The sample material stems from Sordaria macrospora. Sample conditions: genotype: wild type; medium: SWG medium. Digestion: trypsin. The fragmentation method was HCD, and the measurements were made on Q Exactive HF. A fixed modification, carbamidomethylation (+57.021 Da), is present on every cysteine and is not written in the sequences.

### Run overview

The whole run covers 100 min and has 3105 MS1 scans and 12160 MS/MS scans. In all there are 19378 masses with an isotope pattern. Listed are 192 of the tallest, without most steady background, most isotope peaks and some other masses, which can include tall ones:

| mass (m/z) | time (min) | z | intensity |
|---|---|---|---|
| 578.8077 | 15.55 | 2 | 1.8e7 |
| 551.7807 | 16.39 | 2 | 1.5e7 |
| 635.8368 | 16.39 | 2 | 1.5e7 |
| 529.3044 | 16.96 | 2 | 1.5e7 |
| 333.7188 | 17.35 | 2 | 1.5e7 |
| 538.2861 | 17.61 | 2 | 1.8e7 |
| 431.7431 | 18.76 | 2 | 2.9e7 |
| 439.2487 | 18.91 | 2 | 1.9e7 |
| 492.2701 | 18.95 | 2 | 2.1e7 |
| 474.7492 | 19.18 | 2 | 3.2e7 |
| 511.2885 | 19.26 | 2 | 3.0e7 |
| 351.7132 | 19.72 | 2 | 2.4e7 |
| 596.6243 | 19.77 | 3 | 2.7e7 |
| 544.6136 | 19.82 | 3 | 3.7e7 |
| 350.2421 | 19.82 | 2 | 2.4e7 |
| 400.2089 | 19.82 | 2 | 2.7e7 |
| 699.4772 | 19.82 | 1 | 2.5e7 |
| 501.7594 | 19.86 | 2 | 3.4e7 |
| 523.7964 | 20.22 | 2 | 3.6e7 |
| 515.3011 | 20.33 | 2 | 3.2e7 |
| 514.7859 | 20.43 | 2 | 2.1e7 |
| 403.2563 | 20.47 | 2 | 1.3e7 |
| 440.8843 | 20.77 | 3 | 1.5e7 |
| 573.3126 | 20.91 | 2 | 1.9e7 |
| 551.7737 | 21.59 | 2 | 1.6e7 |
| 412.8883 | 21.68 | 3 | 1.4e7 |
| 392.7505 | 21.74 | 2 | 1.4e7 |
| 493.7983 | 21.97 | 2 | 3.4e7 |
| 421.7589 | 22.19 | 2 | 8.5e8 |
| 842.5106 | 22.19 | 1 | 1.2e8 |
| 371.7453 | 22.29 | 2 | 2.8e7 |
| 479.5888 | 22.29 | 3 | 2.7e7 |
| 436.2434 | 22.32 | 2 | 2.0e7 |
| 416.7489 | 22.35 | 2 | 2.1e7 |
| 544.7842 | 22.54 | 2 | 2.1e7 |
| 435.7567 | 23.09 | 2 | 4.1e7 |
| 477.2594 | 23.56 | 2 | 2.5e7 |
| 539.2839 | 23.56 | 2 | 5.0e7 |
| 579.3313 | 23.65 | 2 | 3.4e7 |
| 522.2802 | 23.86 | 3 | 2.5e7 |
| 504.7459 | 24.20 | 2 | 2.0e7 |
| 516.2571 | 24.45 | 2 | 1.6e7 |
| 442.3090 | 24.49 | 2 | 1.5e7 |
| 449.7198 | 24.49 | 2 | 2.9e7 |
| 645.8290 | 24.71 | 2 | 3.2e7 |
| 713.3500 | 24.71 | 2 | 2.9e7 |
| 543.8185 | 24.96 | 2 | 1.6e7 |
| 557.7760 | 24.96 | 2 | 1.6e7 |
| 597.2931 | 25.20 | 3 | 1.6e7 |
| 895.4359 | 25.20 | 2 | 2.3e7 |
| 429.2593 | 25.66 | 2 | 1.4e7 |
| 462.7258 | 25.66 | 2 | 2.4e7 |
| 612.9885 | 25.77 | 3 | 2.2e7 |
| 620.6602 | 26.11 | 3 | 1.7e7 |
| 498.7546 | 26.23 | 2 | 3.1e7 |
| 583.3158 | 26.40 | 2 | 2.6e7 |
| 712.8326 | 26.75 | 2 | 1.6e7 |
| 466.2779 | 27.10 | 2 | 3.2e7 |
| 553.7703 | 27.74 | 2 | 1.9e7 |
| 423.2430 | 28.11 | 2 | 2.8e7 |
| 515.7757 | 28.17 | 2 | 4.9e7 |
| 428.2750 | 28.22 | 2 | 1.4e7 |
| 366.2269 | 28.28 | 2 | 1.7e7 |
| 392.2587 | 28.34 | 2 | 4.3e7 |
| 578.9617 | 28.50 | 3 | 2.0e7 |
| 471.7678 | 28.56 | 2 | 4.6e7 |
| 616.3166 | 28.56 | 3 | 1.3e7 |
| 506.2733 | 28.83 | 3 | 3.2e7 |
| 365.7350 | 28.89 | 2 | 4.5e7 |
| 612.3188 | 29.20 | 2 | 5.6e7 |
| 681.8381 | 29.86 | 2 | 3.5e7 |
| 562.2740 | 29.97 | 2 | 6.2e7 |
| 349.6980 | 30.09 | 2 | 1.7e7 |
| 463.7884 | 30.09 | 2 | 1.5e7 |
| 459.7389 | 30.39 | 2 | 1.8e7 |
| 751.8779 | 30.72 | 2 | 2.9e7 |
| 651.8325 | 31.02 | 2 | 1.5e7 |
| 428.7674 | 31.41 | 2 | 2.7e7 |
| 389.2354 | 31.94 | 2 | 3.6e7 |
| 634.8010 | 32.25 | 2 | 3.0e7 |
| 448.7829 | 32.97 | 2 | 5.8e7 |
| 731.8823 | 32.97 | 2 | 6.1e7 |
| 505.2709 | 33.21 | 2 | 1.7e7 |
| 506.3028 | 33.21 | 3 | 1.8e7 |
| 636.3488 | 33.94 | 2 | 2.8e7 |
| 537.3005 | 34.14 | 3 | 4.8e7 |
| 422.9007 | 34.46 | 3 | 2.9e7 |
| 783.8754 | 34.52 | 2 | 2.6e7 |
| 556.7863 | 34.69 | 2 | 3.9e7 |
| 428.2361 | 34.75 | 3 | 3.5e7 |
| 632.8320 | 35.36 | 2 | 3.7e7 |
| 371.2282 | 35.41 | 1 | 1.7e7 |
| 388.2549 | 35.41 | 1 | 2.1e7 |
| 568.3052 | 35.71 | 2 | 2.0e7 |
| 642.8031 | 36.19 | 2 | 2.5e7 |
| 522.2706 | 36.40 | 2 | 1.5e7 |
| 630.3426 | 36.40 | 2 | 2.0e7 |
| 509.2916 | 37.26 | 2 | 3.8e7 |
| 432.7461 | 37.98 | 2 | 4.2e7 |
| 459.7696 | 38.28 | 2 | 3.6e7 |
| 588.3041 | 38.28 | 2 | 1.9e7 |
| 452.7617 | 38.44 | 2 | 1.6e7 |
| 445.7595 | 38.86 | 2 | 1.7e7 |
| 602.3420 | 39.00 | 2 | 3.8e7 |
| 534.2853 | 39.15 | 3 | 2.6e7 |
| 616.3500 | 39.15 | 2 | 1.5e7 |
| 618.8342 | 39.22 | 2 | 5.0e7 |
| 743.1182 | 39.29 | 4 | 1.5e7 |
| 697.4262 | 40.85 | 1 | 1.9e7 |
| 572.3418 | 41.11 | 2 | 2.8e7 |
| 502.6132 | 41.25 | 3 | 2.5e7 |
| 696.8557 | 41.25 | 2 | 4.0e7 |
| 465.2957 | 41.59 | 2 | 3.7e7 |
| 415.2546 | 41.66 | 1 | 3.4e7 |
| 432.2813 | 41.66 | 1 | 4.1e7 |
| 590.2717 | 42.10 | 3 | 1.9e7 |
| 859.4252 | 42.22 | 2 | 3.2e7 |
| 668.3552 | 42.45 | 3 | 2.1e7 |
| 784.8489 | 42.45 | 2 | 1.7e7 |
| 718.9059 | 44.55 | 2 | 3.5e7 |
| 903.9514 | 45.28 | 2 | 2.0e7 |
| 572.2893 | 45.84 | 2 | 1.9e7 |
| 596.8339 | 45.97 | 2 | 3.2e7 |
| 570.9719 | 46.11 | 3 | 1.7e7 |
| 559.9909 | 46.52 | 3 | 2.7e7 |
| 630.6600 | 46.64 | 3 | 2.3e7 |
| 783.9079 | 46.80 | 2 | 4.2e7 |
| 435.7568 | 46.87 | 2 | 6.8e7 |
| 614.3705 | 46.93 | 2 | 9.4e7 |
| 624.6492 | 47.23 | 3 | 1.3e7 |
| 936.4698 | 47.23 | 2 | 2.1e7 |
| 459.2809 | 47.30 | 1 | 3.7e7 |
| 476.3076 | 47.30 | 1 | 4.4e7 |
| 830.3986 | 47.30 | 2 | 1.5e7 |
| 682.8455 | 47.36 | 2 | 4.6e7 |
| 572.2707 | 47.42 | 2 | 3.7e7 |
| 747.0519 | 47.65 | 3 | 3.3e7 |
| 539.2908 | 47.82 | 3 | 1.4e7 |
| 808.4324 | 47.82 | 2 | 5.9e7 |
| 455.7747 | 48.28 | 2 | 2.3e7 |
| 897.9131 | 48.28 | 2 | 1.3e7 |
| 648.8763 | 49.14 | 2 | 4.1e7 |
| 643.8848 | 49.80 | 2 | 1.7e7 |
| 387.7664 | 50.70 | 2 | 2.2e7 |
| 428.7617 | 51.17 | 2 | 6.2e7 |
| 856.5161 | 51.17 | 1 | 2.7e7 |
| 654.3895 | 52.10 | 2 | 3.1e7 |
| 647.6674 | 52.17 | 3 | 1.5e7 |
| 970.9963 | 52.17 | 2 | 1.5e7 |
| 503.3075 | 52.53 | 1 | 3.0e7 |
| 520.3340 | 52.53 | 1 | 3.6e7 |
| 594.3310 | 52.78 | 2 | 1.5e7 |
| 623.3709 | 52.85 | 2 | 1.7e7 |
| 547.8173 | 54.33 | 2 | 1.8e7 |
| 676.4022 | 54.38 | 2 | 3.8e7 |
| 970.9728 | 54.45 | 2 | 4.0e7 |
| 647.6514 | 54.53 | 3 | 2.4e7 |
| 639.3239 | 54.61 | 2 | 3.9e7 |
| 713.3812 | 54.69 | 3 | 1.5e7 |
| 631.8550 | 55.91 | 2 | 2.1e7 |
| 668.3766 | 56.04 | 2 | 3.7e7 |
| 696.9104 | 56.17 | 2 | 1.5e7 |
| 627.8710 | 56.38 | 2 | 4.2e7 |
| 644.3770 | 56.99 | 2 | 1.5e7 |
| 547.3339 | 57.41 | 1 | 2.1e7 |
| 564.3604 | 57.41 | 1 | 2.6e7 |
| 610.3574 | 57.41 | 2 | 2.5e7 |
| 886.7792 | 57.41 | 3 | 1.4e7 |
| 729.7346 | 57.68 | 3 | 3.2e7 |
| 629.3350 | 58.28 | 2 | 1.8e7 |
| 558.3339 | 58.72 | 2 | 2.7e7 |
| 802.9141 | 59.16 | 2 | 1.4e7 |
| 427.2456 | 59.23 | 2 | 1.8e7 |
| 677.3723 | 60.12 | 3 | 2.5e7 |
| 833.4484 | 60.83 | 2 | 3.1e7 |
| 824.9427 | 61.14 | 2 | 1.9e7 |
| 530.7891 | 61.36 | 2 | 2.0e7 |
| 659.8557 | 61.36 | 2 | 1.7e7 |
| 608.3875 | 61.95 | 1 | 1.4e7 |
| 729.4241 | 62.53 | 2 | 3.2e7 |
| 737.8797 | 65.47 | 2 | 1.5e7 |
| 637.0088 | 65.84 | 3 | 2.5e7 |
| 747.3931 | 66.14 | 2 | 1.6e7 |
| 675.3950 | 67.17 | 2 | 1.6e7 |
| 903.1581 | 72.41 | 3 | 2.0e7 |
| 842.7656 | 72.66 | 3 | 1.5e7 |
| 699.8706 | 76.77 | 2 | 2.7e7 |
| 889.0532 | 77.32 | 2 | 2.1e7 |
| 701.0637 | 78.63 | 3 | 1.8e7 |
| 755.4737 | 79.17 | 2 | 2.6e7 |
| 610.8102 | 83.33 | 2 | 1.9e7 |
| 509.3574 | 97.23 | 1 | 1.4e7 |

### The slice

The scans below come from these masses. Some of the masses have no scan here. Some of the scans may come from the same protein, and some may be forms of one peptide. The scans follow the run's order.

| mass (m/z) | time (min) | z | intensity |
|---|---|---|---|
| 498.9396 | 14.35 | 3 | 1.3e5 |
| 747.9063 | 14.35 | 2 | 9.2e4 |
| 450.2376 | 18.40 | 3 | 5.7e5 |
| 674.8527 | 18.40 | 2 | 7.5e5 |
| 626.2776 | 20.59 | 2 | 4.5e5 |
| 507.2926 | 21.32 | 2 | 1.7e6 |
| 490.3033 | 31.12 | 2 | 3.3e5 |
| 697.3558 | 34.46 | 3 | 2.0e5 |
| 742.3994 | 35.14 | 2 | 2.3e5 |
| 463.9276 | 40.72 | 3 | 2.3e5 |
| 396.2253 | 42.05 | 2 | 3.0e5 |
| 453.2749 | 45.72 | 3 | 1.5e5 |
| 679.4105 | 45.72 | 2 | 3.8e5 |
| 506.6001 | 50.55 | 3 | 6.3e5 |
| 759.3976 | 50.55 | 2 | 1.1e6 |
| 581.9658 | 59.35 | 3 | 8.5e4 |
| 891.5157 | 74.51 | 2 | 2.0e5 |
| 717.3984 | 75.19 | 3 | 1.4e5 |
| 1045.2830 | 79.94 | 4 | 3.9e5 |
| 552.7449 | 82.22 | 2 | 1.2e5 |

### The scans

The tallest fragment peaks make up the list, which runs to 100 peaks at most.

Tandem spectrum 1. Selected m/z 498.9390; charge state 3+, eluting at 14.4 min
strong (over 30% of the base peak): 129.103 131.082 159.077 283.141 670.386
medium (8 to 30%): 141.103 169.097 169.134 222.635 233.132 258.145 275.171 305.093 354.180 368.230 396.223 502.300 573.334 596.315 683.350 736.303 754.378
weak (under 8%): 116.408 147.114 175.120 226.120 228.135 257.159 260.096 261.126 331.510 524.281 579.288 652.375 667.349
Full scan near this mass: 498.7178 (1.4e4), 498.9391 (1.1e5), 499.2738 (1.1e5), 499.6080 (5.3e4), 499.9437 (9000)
Ions assigned: y1 (147.114); y2 (275.171); y5 (502.300); y6 (573.334); y7 (670.386); b2 (159.077); b8 (683.350); b9 (754.378); y1-H2O (129.103); y2-H2O (257.159); y2-NH3 (258.145); a2 (131.082); int. PA-CO (141.103); int. PA (169.097); int. PAG (226.120); int. GGI (228.135); int. PAN (283.141); int. PANA (354.180); int. PAGGI (396.223); int. PAGGIQ (524.281)
Match: SAGGKPANAAPAGGIQK 99%
Protein: RRM domain-containing protein (SMACR_02477, A0A8S8ZGJ9)

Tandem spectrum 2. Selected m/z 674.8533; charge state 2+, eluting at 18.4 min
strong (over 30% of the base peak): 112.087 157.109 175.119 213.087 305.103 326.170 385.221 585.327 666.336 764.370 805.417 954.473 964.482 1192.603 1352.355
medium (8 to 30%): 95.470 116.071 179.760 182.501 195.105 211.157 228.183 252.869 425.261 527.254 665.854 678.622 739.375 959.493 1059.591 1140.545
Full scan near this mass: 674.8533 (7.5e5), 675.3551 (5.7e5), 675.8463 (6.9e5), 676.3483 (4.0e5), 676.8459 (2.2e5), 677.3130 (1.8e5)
Ions assigned: y1 (175.119); y8 (764.370); y10 (964.482); y12 (1192.603); b3 (385.221); b5 (585.327); b7 (805.417); b9 (959.493); y1-H2O (157.109); y6-NH3 (527.254); a2 (228.183); parent-H2O²⁺ (665.854); parent-NH3²⁺ (666.336); Imm-R-NH3 (112.087)
Match: RVELSYGPGGASR 99%
Protein: RRM domain-containing protein (SMACR_02477, A0A8S8ZGJ9)
Another precursor seems to contribute: LPDASQAQDHLR/2 at m/z 675.84, with b3 (326.170); y3 (425.261); y8 (954.473); y10 (1140.545)

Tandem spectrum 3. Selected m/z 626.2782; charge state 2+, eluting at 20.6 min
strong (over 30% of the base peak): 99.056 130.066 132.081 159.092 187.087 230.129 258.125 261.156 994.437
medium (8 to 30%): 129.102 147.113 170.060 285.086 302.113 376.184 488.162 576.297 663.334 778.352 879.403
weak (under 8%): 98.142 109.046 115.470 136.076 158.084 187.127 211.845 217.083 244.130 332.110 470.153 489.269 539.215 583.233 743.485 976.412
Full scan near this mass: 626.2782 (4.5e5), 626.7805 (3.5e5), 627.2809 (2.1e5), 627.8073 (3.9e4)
Ions assigned: y1 (147.113); y2 (261.156); y3 (376.184); y4 (489.269); y5 (576.297); y6 (663.334); y7 (778.352); y8 (879.403); y9 (994.437); b2 (258.125); y1-H2O (129.102); y2-NH3 (244.130); y9-H2O (976.412); a2 (230.129); int. DT (217.083); int. WD (302.113); int. DTD (332.110); Imm-W (159.092)
Match: AWDTDSSIDNK 99%
Protein: Flavoprotein domain-containing protein (SMACR_07817, A0A8S8ZSH6)

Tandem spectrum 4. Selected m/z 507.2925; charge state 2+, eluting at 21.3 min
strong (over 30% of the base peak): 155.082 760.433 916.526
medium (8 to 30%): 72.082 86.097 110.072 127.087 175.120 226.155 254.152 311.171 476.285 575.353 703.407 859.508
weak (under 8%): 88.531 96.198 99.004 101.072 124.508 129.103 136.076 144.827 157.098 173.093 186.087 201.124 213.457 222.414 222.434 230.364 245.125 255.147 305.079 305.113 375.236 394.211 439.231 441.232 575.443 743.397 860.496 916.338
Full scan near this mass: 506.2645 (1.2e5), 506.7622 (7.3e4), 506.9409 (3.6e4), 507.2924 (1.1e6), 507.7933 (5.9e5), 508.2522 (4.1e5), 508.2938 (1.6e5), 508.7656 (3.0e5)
Ions assigned: y1 (175.120); y3 (375.236); y4 (476.285); y5 (575.353); y6 (703.407); y7 (760.433); y8 (859.508); y9 (916.526); b2 (155.082); b3 (254.152); b4 (311.171); b5 (439.231); y2-NH3 (245.125); a2 (127.087); a3 (226.155); int. GV-CO (129.103); int. GV (157.098); int. GQ (186.087); int. VT (201.124); Imm-V (72.082); Imm-L/I (86.097); Imm-Q (101.072)
Match: PGVGQVTLSR 90%

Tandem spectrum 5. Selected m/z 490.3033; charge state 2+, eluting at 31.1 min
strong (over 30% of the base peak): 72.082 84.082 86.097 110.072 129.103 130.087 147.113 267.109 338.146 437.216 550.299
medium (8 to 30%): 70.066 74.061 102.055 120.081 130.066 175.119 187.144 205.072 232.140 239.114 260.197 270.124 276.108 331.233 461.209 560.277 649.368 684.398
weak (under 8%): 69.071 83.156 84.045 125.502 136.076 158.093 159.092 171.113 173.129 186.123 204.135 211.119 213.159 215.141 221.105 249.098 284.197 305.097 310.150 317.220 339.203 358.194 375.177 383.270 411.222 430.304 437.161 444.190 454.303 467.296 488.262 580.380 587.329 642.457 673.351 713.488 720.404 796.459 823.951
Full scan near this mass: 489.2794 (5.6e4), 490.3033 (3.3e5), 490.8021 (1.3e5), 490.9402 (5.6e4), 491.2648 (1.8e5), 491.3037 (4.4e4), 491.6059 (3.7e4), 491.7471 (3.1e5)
Ions assigned: none made
Match: no confident match

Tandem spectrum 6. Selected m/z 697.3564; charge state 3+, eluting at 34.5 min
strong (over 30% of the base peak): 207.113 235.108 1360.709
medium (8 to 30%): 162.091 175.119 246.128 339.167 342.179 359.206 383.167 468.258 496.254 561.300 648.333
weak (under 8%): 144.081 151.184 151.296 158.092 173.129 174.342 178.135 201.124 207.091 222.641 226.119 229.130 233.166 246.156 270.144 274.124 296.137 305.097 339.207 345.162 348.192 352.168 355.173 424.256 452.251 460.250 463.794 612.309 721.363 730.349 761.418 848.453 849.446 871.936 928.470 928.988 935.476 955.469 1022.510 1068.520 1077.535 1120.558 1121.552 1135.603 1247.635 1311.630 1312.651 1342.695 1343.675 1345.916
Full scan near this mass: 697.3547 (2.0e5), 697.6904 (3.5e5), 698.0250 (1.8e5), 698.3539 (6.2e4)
Ions assigned: y1 (175.119); y3 (359.206); y4 (460.250); y5 (561.300); y6 (648.333); y7 (761.418); y8 (848.453); y9 (935.476); y10 (1022.510); y11 (1135.603); y13 (1360.709); y17²⁺ (871.936); y18²⁺ (928.470); b2 (235.108); b3 (348.192); b7 (730.349); b9 (955.469); y1-NH3 (158.092); y3-NH3 (342.179); y13-H2O (1342.695); y13-NH3 (1343.675); b13-H2O (1311.630); a2 (207.113); int. LS-CO (173.129); int. LS (201.124); int. PQ (226.119); int. SAH (296.137); int. SSAH (383.167)
Match: SFLSSAHPQLSSSLSTTPSR 99%
Protein: Dol-P-Man:Man(5)GlcNAc(2)-PP-Dol alpha-1,3-mannosyltransferase (SMACR_03603, A0A8S9A2E4)

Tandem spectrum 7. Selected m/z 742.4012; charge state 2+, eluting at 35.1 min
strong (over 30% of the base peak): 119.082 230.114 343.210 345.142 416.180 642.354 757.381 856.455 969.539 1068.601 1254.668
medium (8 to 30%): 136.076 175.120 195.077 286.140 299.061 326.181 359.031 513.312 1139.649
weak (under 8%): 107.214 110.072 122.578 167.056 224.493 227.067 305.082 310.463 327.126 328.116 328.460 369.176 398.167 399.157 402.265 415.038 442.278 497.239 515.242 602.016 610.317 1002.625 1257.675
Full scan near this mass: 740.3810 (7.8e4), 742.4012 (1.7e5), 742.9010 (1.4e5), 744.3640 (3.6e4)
Ions assigned: y1 (175.120); y3 (343.210); y4 (442.278); y5 (513.312); y6 (642.354); y7 (757.381); y8 (856.455); y9 (969.539); y10 (1068.601); y11 (1139.649); y12 (1254.668); b2 (230.114); b3 (345.142); b4 (416.180); b5 (515.242); y3-NH3 (326.181); b3-H2O (327.126); b3-NH3 (328.116); b4-H2O (398.167); b4-NH3 (399.157); b5-H2O (497.239); b6-H2O (610.317); int. DAV (286.140)
Match: TQDAVLVDEAVPAR 90%
Protein: Uncharacterized protein (SMACR_00525, A0A8S9A3B9)

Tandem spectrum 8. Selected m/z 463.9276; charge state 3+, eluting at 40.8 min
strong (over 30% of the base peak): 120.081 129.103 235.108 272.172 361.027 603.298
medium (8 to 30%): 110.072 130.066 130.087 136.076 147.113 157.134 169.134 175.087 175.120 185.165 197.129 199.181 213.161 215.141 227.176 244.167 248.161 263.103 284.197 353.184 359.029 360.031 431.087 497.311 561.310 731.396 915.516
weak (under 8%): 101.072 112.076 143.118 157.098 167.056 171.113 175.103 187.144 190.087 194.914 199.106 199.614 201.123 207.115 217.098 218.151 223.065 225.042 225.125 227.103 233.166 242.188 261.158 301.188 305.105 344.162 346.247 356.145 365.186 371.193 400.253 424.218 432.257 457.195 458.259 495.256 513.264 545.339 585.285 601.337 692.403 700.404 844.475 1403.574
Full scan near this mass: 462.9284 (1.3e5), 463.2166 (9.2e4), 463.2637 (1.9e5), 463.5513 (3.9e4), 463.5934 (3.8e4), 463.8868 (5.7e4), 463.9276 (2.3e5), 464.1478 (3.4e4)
Ions assigned: y1 (147.113); y2 (248.161); y5 (603.298); y6 (731.396); y7 (844.475); y8 (915.516); y8²⁺ (458.259); b2 (263.103); y1-H2O (129.103); y1-NH3 (130.087); y5-H2O (585.285); a2 (235.108); int. LVA (284.197); int. PEE (356.145); int. PEET (457.195); Imm-F (120.081)
Match: DFLVALKPEETK 99%
Protein: Mitochondrial thiamine pyrophosphate carrier 1 (SMACR_06166, A0A8S8ZXV4)
Another precursor seems to contribute: EIQAAVTIPVM(ox)AK/3 at m/z 462.93, with y2 (218.151); y3 (365.186); b3 (371.193); b5 (513.264); y5 (561.310)

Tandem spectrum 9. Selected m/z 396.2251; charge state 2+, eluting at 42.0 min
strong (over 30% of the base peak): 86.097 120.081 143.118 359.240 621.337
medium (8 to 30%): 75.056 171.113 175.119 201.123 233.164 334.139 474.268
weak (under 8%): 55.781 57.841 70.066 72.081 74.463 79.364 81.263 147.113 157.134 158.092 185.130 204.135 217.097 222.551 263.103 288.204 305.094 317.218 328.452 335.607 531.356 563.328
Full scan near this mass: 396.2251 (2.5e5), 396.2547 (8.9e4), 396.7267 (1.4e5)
Ions assigned: y1 (175.119); y2 (288.204); y3 (359.240); y4 (474.268); y5 (621.337); b2 (171.113); y1-NH3 (158.092); a2 (143.118); int. AI-CO (157.134); int. AI (185.130); int. FD (263.103); int. FDA (334.139); Imm-L/I (86.097); Imm-F (120.081)
Match: GIFDAIR 98%
Protein: Mitochondrial thiamine pyrophosphate carrier 1 (SMACR_06166, A0A8S8ZXV4)

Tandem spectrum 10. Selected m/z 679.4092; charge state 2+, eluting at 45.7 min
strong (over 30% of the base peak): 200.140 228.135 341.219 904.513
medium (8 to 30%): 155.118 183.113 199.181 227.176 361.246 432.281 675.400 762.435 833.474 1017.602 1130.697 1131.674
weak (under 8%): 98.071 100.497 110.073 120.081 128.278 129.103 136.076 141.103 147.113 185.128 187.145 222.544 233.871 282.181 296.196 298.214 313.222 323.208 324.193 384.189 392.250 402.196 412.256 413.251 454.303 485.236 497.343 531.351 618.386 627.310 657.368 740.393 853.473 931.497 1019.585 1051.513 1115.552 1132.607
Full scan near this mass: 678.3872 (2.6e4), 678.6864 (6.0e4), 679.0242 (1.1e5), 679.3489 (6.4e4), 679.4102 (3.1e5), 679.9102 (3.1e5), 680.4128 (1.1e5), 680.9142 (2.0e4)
Ions assigned: y1 (147.113); y3 (361.246); y4 (432.281); y5 (531.351); y6 (618.386); y7 (675.400); y8 (762.435); y9 (833.474); y10 (904.513); y11 (1017.602); b2 (228.135); b3 (341.219); b4 (454.303); y1-H2O (129.103); b3-H2O (323.208); b3-NH3 (324.193); a2 (200.140); a3 (313.222); int. LA (185.128); int. IL-CO (199.181); int. IL (227.176); int. LLA (298.214)
Match: NILLAASGSVATIK 99%
Protein: Flavoprotein domain-containing protein (SMACR_07817, A0A8S8ZSH6)

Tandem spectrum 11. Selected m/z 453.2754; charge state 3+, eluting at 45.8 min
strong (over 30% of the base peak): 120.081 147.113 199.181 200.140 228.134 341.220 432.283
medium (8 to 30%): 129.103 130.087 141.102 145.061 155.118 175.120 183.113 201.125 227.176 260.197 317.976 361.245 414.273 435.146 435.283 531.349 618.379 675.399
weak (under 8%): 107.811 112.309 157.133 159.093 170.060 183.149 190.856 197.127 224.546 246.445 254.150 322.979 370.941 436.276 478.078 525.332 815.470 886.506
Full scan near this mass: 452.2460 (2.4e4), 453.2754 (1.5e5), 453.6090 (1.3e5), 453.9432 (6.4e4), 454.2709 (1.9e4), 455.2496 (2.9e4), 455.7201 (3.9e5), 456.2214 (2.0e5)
Same neutral mass as scan 10, in a different charge state and at about the same time. The peaks in common include that scan's b2, b3, y1, y3, y4, y5, y6 and y7.
Ions assigned: y1 (147.113); y2 (260.197); y3 (361.245); y4 (432.283); y5 (531.349); y6 (618.379); y7 (675.399); b2 (228.134); b3 (341.220); b5 (525.332); y1-H2O (129.103); y1-NH3 (130.087); y4-H2O (414.273); y9-H2O (815.470); y10-H2O (886.506); a2 (200.140); int. SG (145.061); int. IL-CO (199.181); int. IL (227.176)
Match: NILLAASGSVATIK 99%
Protein: Flavoprotein domain-containing protein (SMACR_07817, A0A8S8ZSH6)

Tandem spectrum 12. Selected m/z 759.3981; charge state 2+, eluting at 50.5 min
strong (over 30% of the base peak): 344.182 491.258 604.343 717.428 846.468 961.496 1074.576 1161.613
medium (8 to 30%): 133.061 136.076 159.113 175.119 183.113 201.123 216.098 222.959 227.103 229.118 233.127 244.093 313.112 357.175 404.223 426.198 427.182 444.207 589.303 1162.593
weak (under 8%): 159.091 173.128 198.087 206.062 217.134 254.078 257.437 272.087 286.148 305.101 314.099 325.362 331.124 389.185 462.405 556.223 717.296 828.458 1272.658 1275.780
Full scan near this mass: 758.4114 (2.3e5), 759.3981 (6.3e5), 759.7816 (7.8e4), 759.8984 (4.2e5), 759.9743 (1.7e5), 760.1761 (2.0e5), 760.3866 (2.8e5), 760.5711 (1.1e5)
Ions assigned: y1 (175.119); y3 (404.223); y4 (491.258); y5 (604.343); y6 (717.428); y7 (846.468); y8 (961.496); y9 (1074.576); y10 (1161.613); b2 (229.118); b3 (357.175); b4 (444.207); y2-NH3 (286.148); y7-H2O (828.458); y11-NH3 (1272.658); b4-H2O (426.198); b4-NH3 (427.182); a2 (201.123); int. QS-H2O (198.087); int. QS (216.098); int. DQ (244.093); int. DQS-H2O (313.112); int. DQS (331.124)
Match: LDQSLDEILSTQR 99%
Protein: RRM domain-containing protein (SMACR_02477, A0A8S8ZGJ9)

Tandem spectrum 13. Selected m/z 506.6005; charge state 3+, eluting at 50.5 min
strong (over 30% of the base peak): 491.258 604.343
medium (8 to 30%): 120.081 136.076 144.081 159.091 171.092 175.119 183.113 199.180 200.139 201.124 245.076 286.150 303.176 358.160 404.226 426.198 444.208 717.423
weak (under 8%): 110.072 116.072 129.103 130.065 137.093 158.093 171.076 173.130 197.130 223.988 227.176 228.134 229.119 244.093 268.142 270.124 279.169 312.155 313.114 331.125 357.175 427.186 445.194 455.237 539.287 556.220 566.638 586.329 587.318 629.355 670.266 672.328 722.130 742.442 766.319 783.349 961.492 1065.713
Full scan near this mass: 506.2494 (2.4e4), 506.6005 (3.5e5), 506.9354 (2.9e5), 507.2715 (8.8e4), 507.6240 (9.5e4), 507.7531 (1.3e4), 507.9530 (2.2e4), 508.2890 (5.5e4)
Same neutral mass as scan 12, in a different charge state and at about the same time. The peaks in common include that scan's b3, b4, y1, y3, y4, y5, y6 and y8.
Ions assigned: y1 (175.119); y2 (303.176); y3 (404.226); y4 (491.258); y5 (604.343); y6 (717.423); y8 (961.492); b2 (229.119); b3 (357.175); b4 (444.208); b6 (672.328); y1-NH3 (158.093); y2-NH3 (286.150); y5-H2O (586.329); y5-NH3 (587.318); b4-H2O (426.198); b4-NH3 (427.186); b5-H2O (539.287); b7-H2O (783.349); a2 (201.124); int. IL-CO (199.180); int. IL (227.176); int. DQ (244.093); int. DE (245.076); int. DQS-H2O (313.114); int. DQS (331.125); int. LDE (358.160); int. SLDE (445.194)
Match: LDQSLDEILSTQR 99%
Protein: RRM domain-containing protein (SMACR_02477, A0A8S8ZGJ9)

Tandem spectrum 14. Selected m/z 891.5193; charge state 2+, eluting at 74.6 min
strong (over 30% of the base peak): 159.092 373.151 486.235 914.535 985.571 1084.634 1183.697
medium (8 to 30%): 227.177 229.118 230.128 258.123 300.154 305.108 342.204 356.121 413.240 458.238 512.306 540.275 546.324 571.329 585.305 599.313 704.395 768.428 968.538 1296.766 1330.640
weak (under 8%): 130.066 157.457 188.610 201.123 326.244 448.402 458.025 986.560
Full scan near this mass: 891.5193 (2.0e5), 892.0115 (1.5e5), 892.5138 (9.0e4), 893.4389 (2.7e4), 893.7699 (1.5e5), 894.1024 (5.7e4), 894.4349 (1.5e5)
Ions assigned: y5 (546.324); y7 (704.395); y9 (914.535); y10 (985.571); y11 (1084.634); y12 (1183.697); y13 (1296.766); b2 (258.123); b3 (373.151); b4 (486.235); b5 (599.313); y2-NH3 (201.123); y10-NH3 (968.538); a2 (230.128); a4 (458.238); int. IL (227.177); int. DI (229.118); int. ADI (300.154); int. ILV (326.244); int. DIL (342.204); int. ADIL (413.240); Imm-W (159.092)
Match: WADILVVAPLSANTLAK 99%
Protein: Flavoprotein domain-containing protein (SMACR_07817, A0A8S8ZSH6)

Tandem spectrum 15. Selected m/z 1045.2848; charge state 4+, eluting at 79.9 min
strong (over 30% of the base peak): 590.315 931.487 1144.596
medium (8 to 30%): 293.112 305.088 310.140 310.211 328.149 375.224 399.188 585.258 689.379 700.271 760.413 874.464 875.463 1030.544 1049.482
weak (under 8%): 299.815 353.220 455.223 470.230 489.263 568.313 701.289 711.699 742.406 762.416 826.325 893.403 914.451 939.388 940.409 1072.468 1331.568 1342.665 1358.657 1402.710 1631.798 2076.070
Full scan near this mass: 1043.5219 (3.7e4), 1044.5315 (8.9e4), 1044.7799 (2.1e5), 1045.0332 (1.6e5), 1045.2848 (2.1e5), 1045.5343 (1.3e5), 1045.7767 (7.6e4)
Ions assigned: none made
Match: no confident match

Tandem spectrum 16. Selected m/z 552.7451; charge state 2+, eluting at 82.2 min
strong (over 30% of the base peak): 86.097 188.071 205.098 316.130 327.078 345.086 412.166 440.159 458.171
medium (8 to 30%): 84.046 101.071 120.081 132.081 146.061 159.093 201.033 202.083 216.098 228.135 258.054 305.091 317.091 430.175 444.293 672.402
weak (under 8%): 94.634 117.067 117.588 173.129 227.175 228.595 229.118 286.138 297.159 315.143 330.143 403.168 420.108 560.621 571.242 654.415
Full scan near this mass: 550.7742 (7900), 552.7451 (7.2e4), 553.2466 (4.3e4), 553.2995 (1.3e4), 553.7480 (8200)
Ions assigned: none made
Match: unidentified

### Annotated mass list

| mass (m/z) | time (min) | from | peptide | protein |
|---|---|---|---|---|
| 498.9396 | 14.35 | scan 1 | SAGGKPANAAPAGGIQK | RRM domain-containing protein (A0A8S8ZGJ9) |
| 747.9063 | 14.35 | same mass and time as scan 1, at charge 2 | SAGGKPANAAPAGGIQK | RRM domain-containing protein (A0A8S8ZGJ9) |
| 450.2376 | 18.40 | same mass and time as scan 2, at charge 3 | RVELSYGPGGASR | RRM domain-containing protein (A0A8S8ZGJ9) |
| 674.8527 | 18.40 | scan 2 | RVELSYGPGGASR | RRM domain-containing protein (A0A8S8ZGJ9) |
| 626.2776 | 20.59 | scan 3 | AWDTDSSIDNK | Flavoprotein domain-containing protein (A0A8S8ZSH6) |
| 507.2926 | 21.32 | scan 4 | PGVGQVTLSR | - |
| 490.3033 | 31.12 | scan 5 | unknown | - |
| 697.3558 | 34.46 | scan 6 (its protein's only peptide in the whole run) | SFLSSAHPQLSSSLSTTPSR | Dol-P-Man:Man(5)GlcNAc(2)-PP-Dol alpha-1,3-mannosyltransferase (A0A8S9A2E4) (rests on one peptide) |
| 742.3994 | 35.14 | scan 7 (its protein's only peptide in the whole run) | TQDAVLVDEAVPAR | Uncharacterized protein (A0A8S9A3B9) (rests on one peptide) |
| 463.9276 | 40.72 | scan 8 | DFLVALKPEETK | Mitochondrial thiamine pyrophosphate carrier 1 (A0A8S8ZXV4) |
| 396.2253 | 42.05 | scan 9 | GIFDAIR | Mitochondrial thiamine pyrophosphate carrier 1 (A0A8S8ZXV4) |
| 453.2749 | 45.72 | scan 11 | NILLAASGSVATIK | Flavoprotein domain-containing protein (A0A8S8ZSH6) |
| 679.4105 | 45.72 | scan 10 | NILLAASGSVATIK | Flavoprotein domain-containing protein (A0A8S8ZSH6) |
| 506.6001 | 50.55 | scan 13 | LDQSLDEILSTQR | RRM domain-containing protein (A0A8S8ZGJ9) |
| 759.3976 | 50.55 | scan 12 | LDQSLDEILSTQR | RRM domain-containing protein (A0A8S8ZGJ9) |
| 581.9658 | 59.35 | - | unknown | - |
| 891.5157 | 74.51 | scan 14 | WADILVVAPLSANTLAK | Flavoprotein domain-containing protein (A0A8S8ZSH6) |
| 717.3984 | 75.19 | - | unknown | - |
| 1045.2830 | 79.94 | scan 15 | unknown | - |
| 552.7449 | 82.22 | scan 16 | unknown | - |

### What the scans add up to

- Scans 1, 2, 12 and 13: 3 peptides of RRM domain-containing protein (SMACR_02477, A0A8S8ZGJ9). These scans cover residues 5-17, 31-47 and 99-111 of its 249 residues.
- Scans 3, 10, 11 and 14: 3 peptides of Flavoprotein domain-containing protein (SMACR_07817, A0A8S8ZSH6). These scans cover residues 35-48, 125-141 and 157-167 of its 256 residues.
- Scans 8 and 9: 2 peptides of Mitochondrial thiamine pyrophosphate carrier 1 (SMACR_06166, A0A8S8ZXV4). These scans cover residues 280-286 and 324-335 of its 338 residues.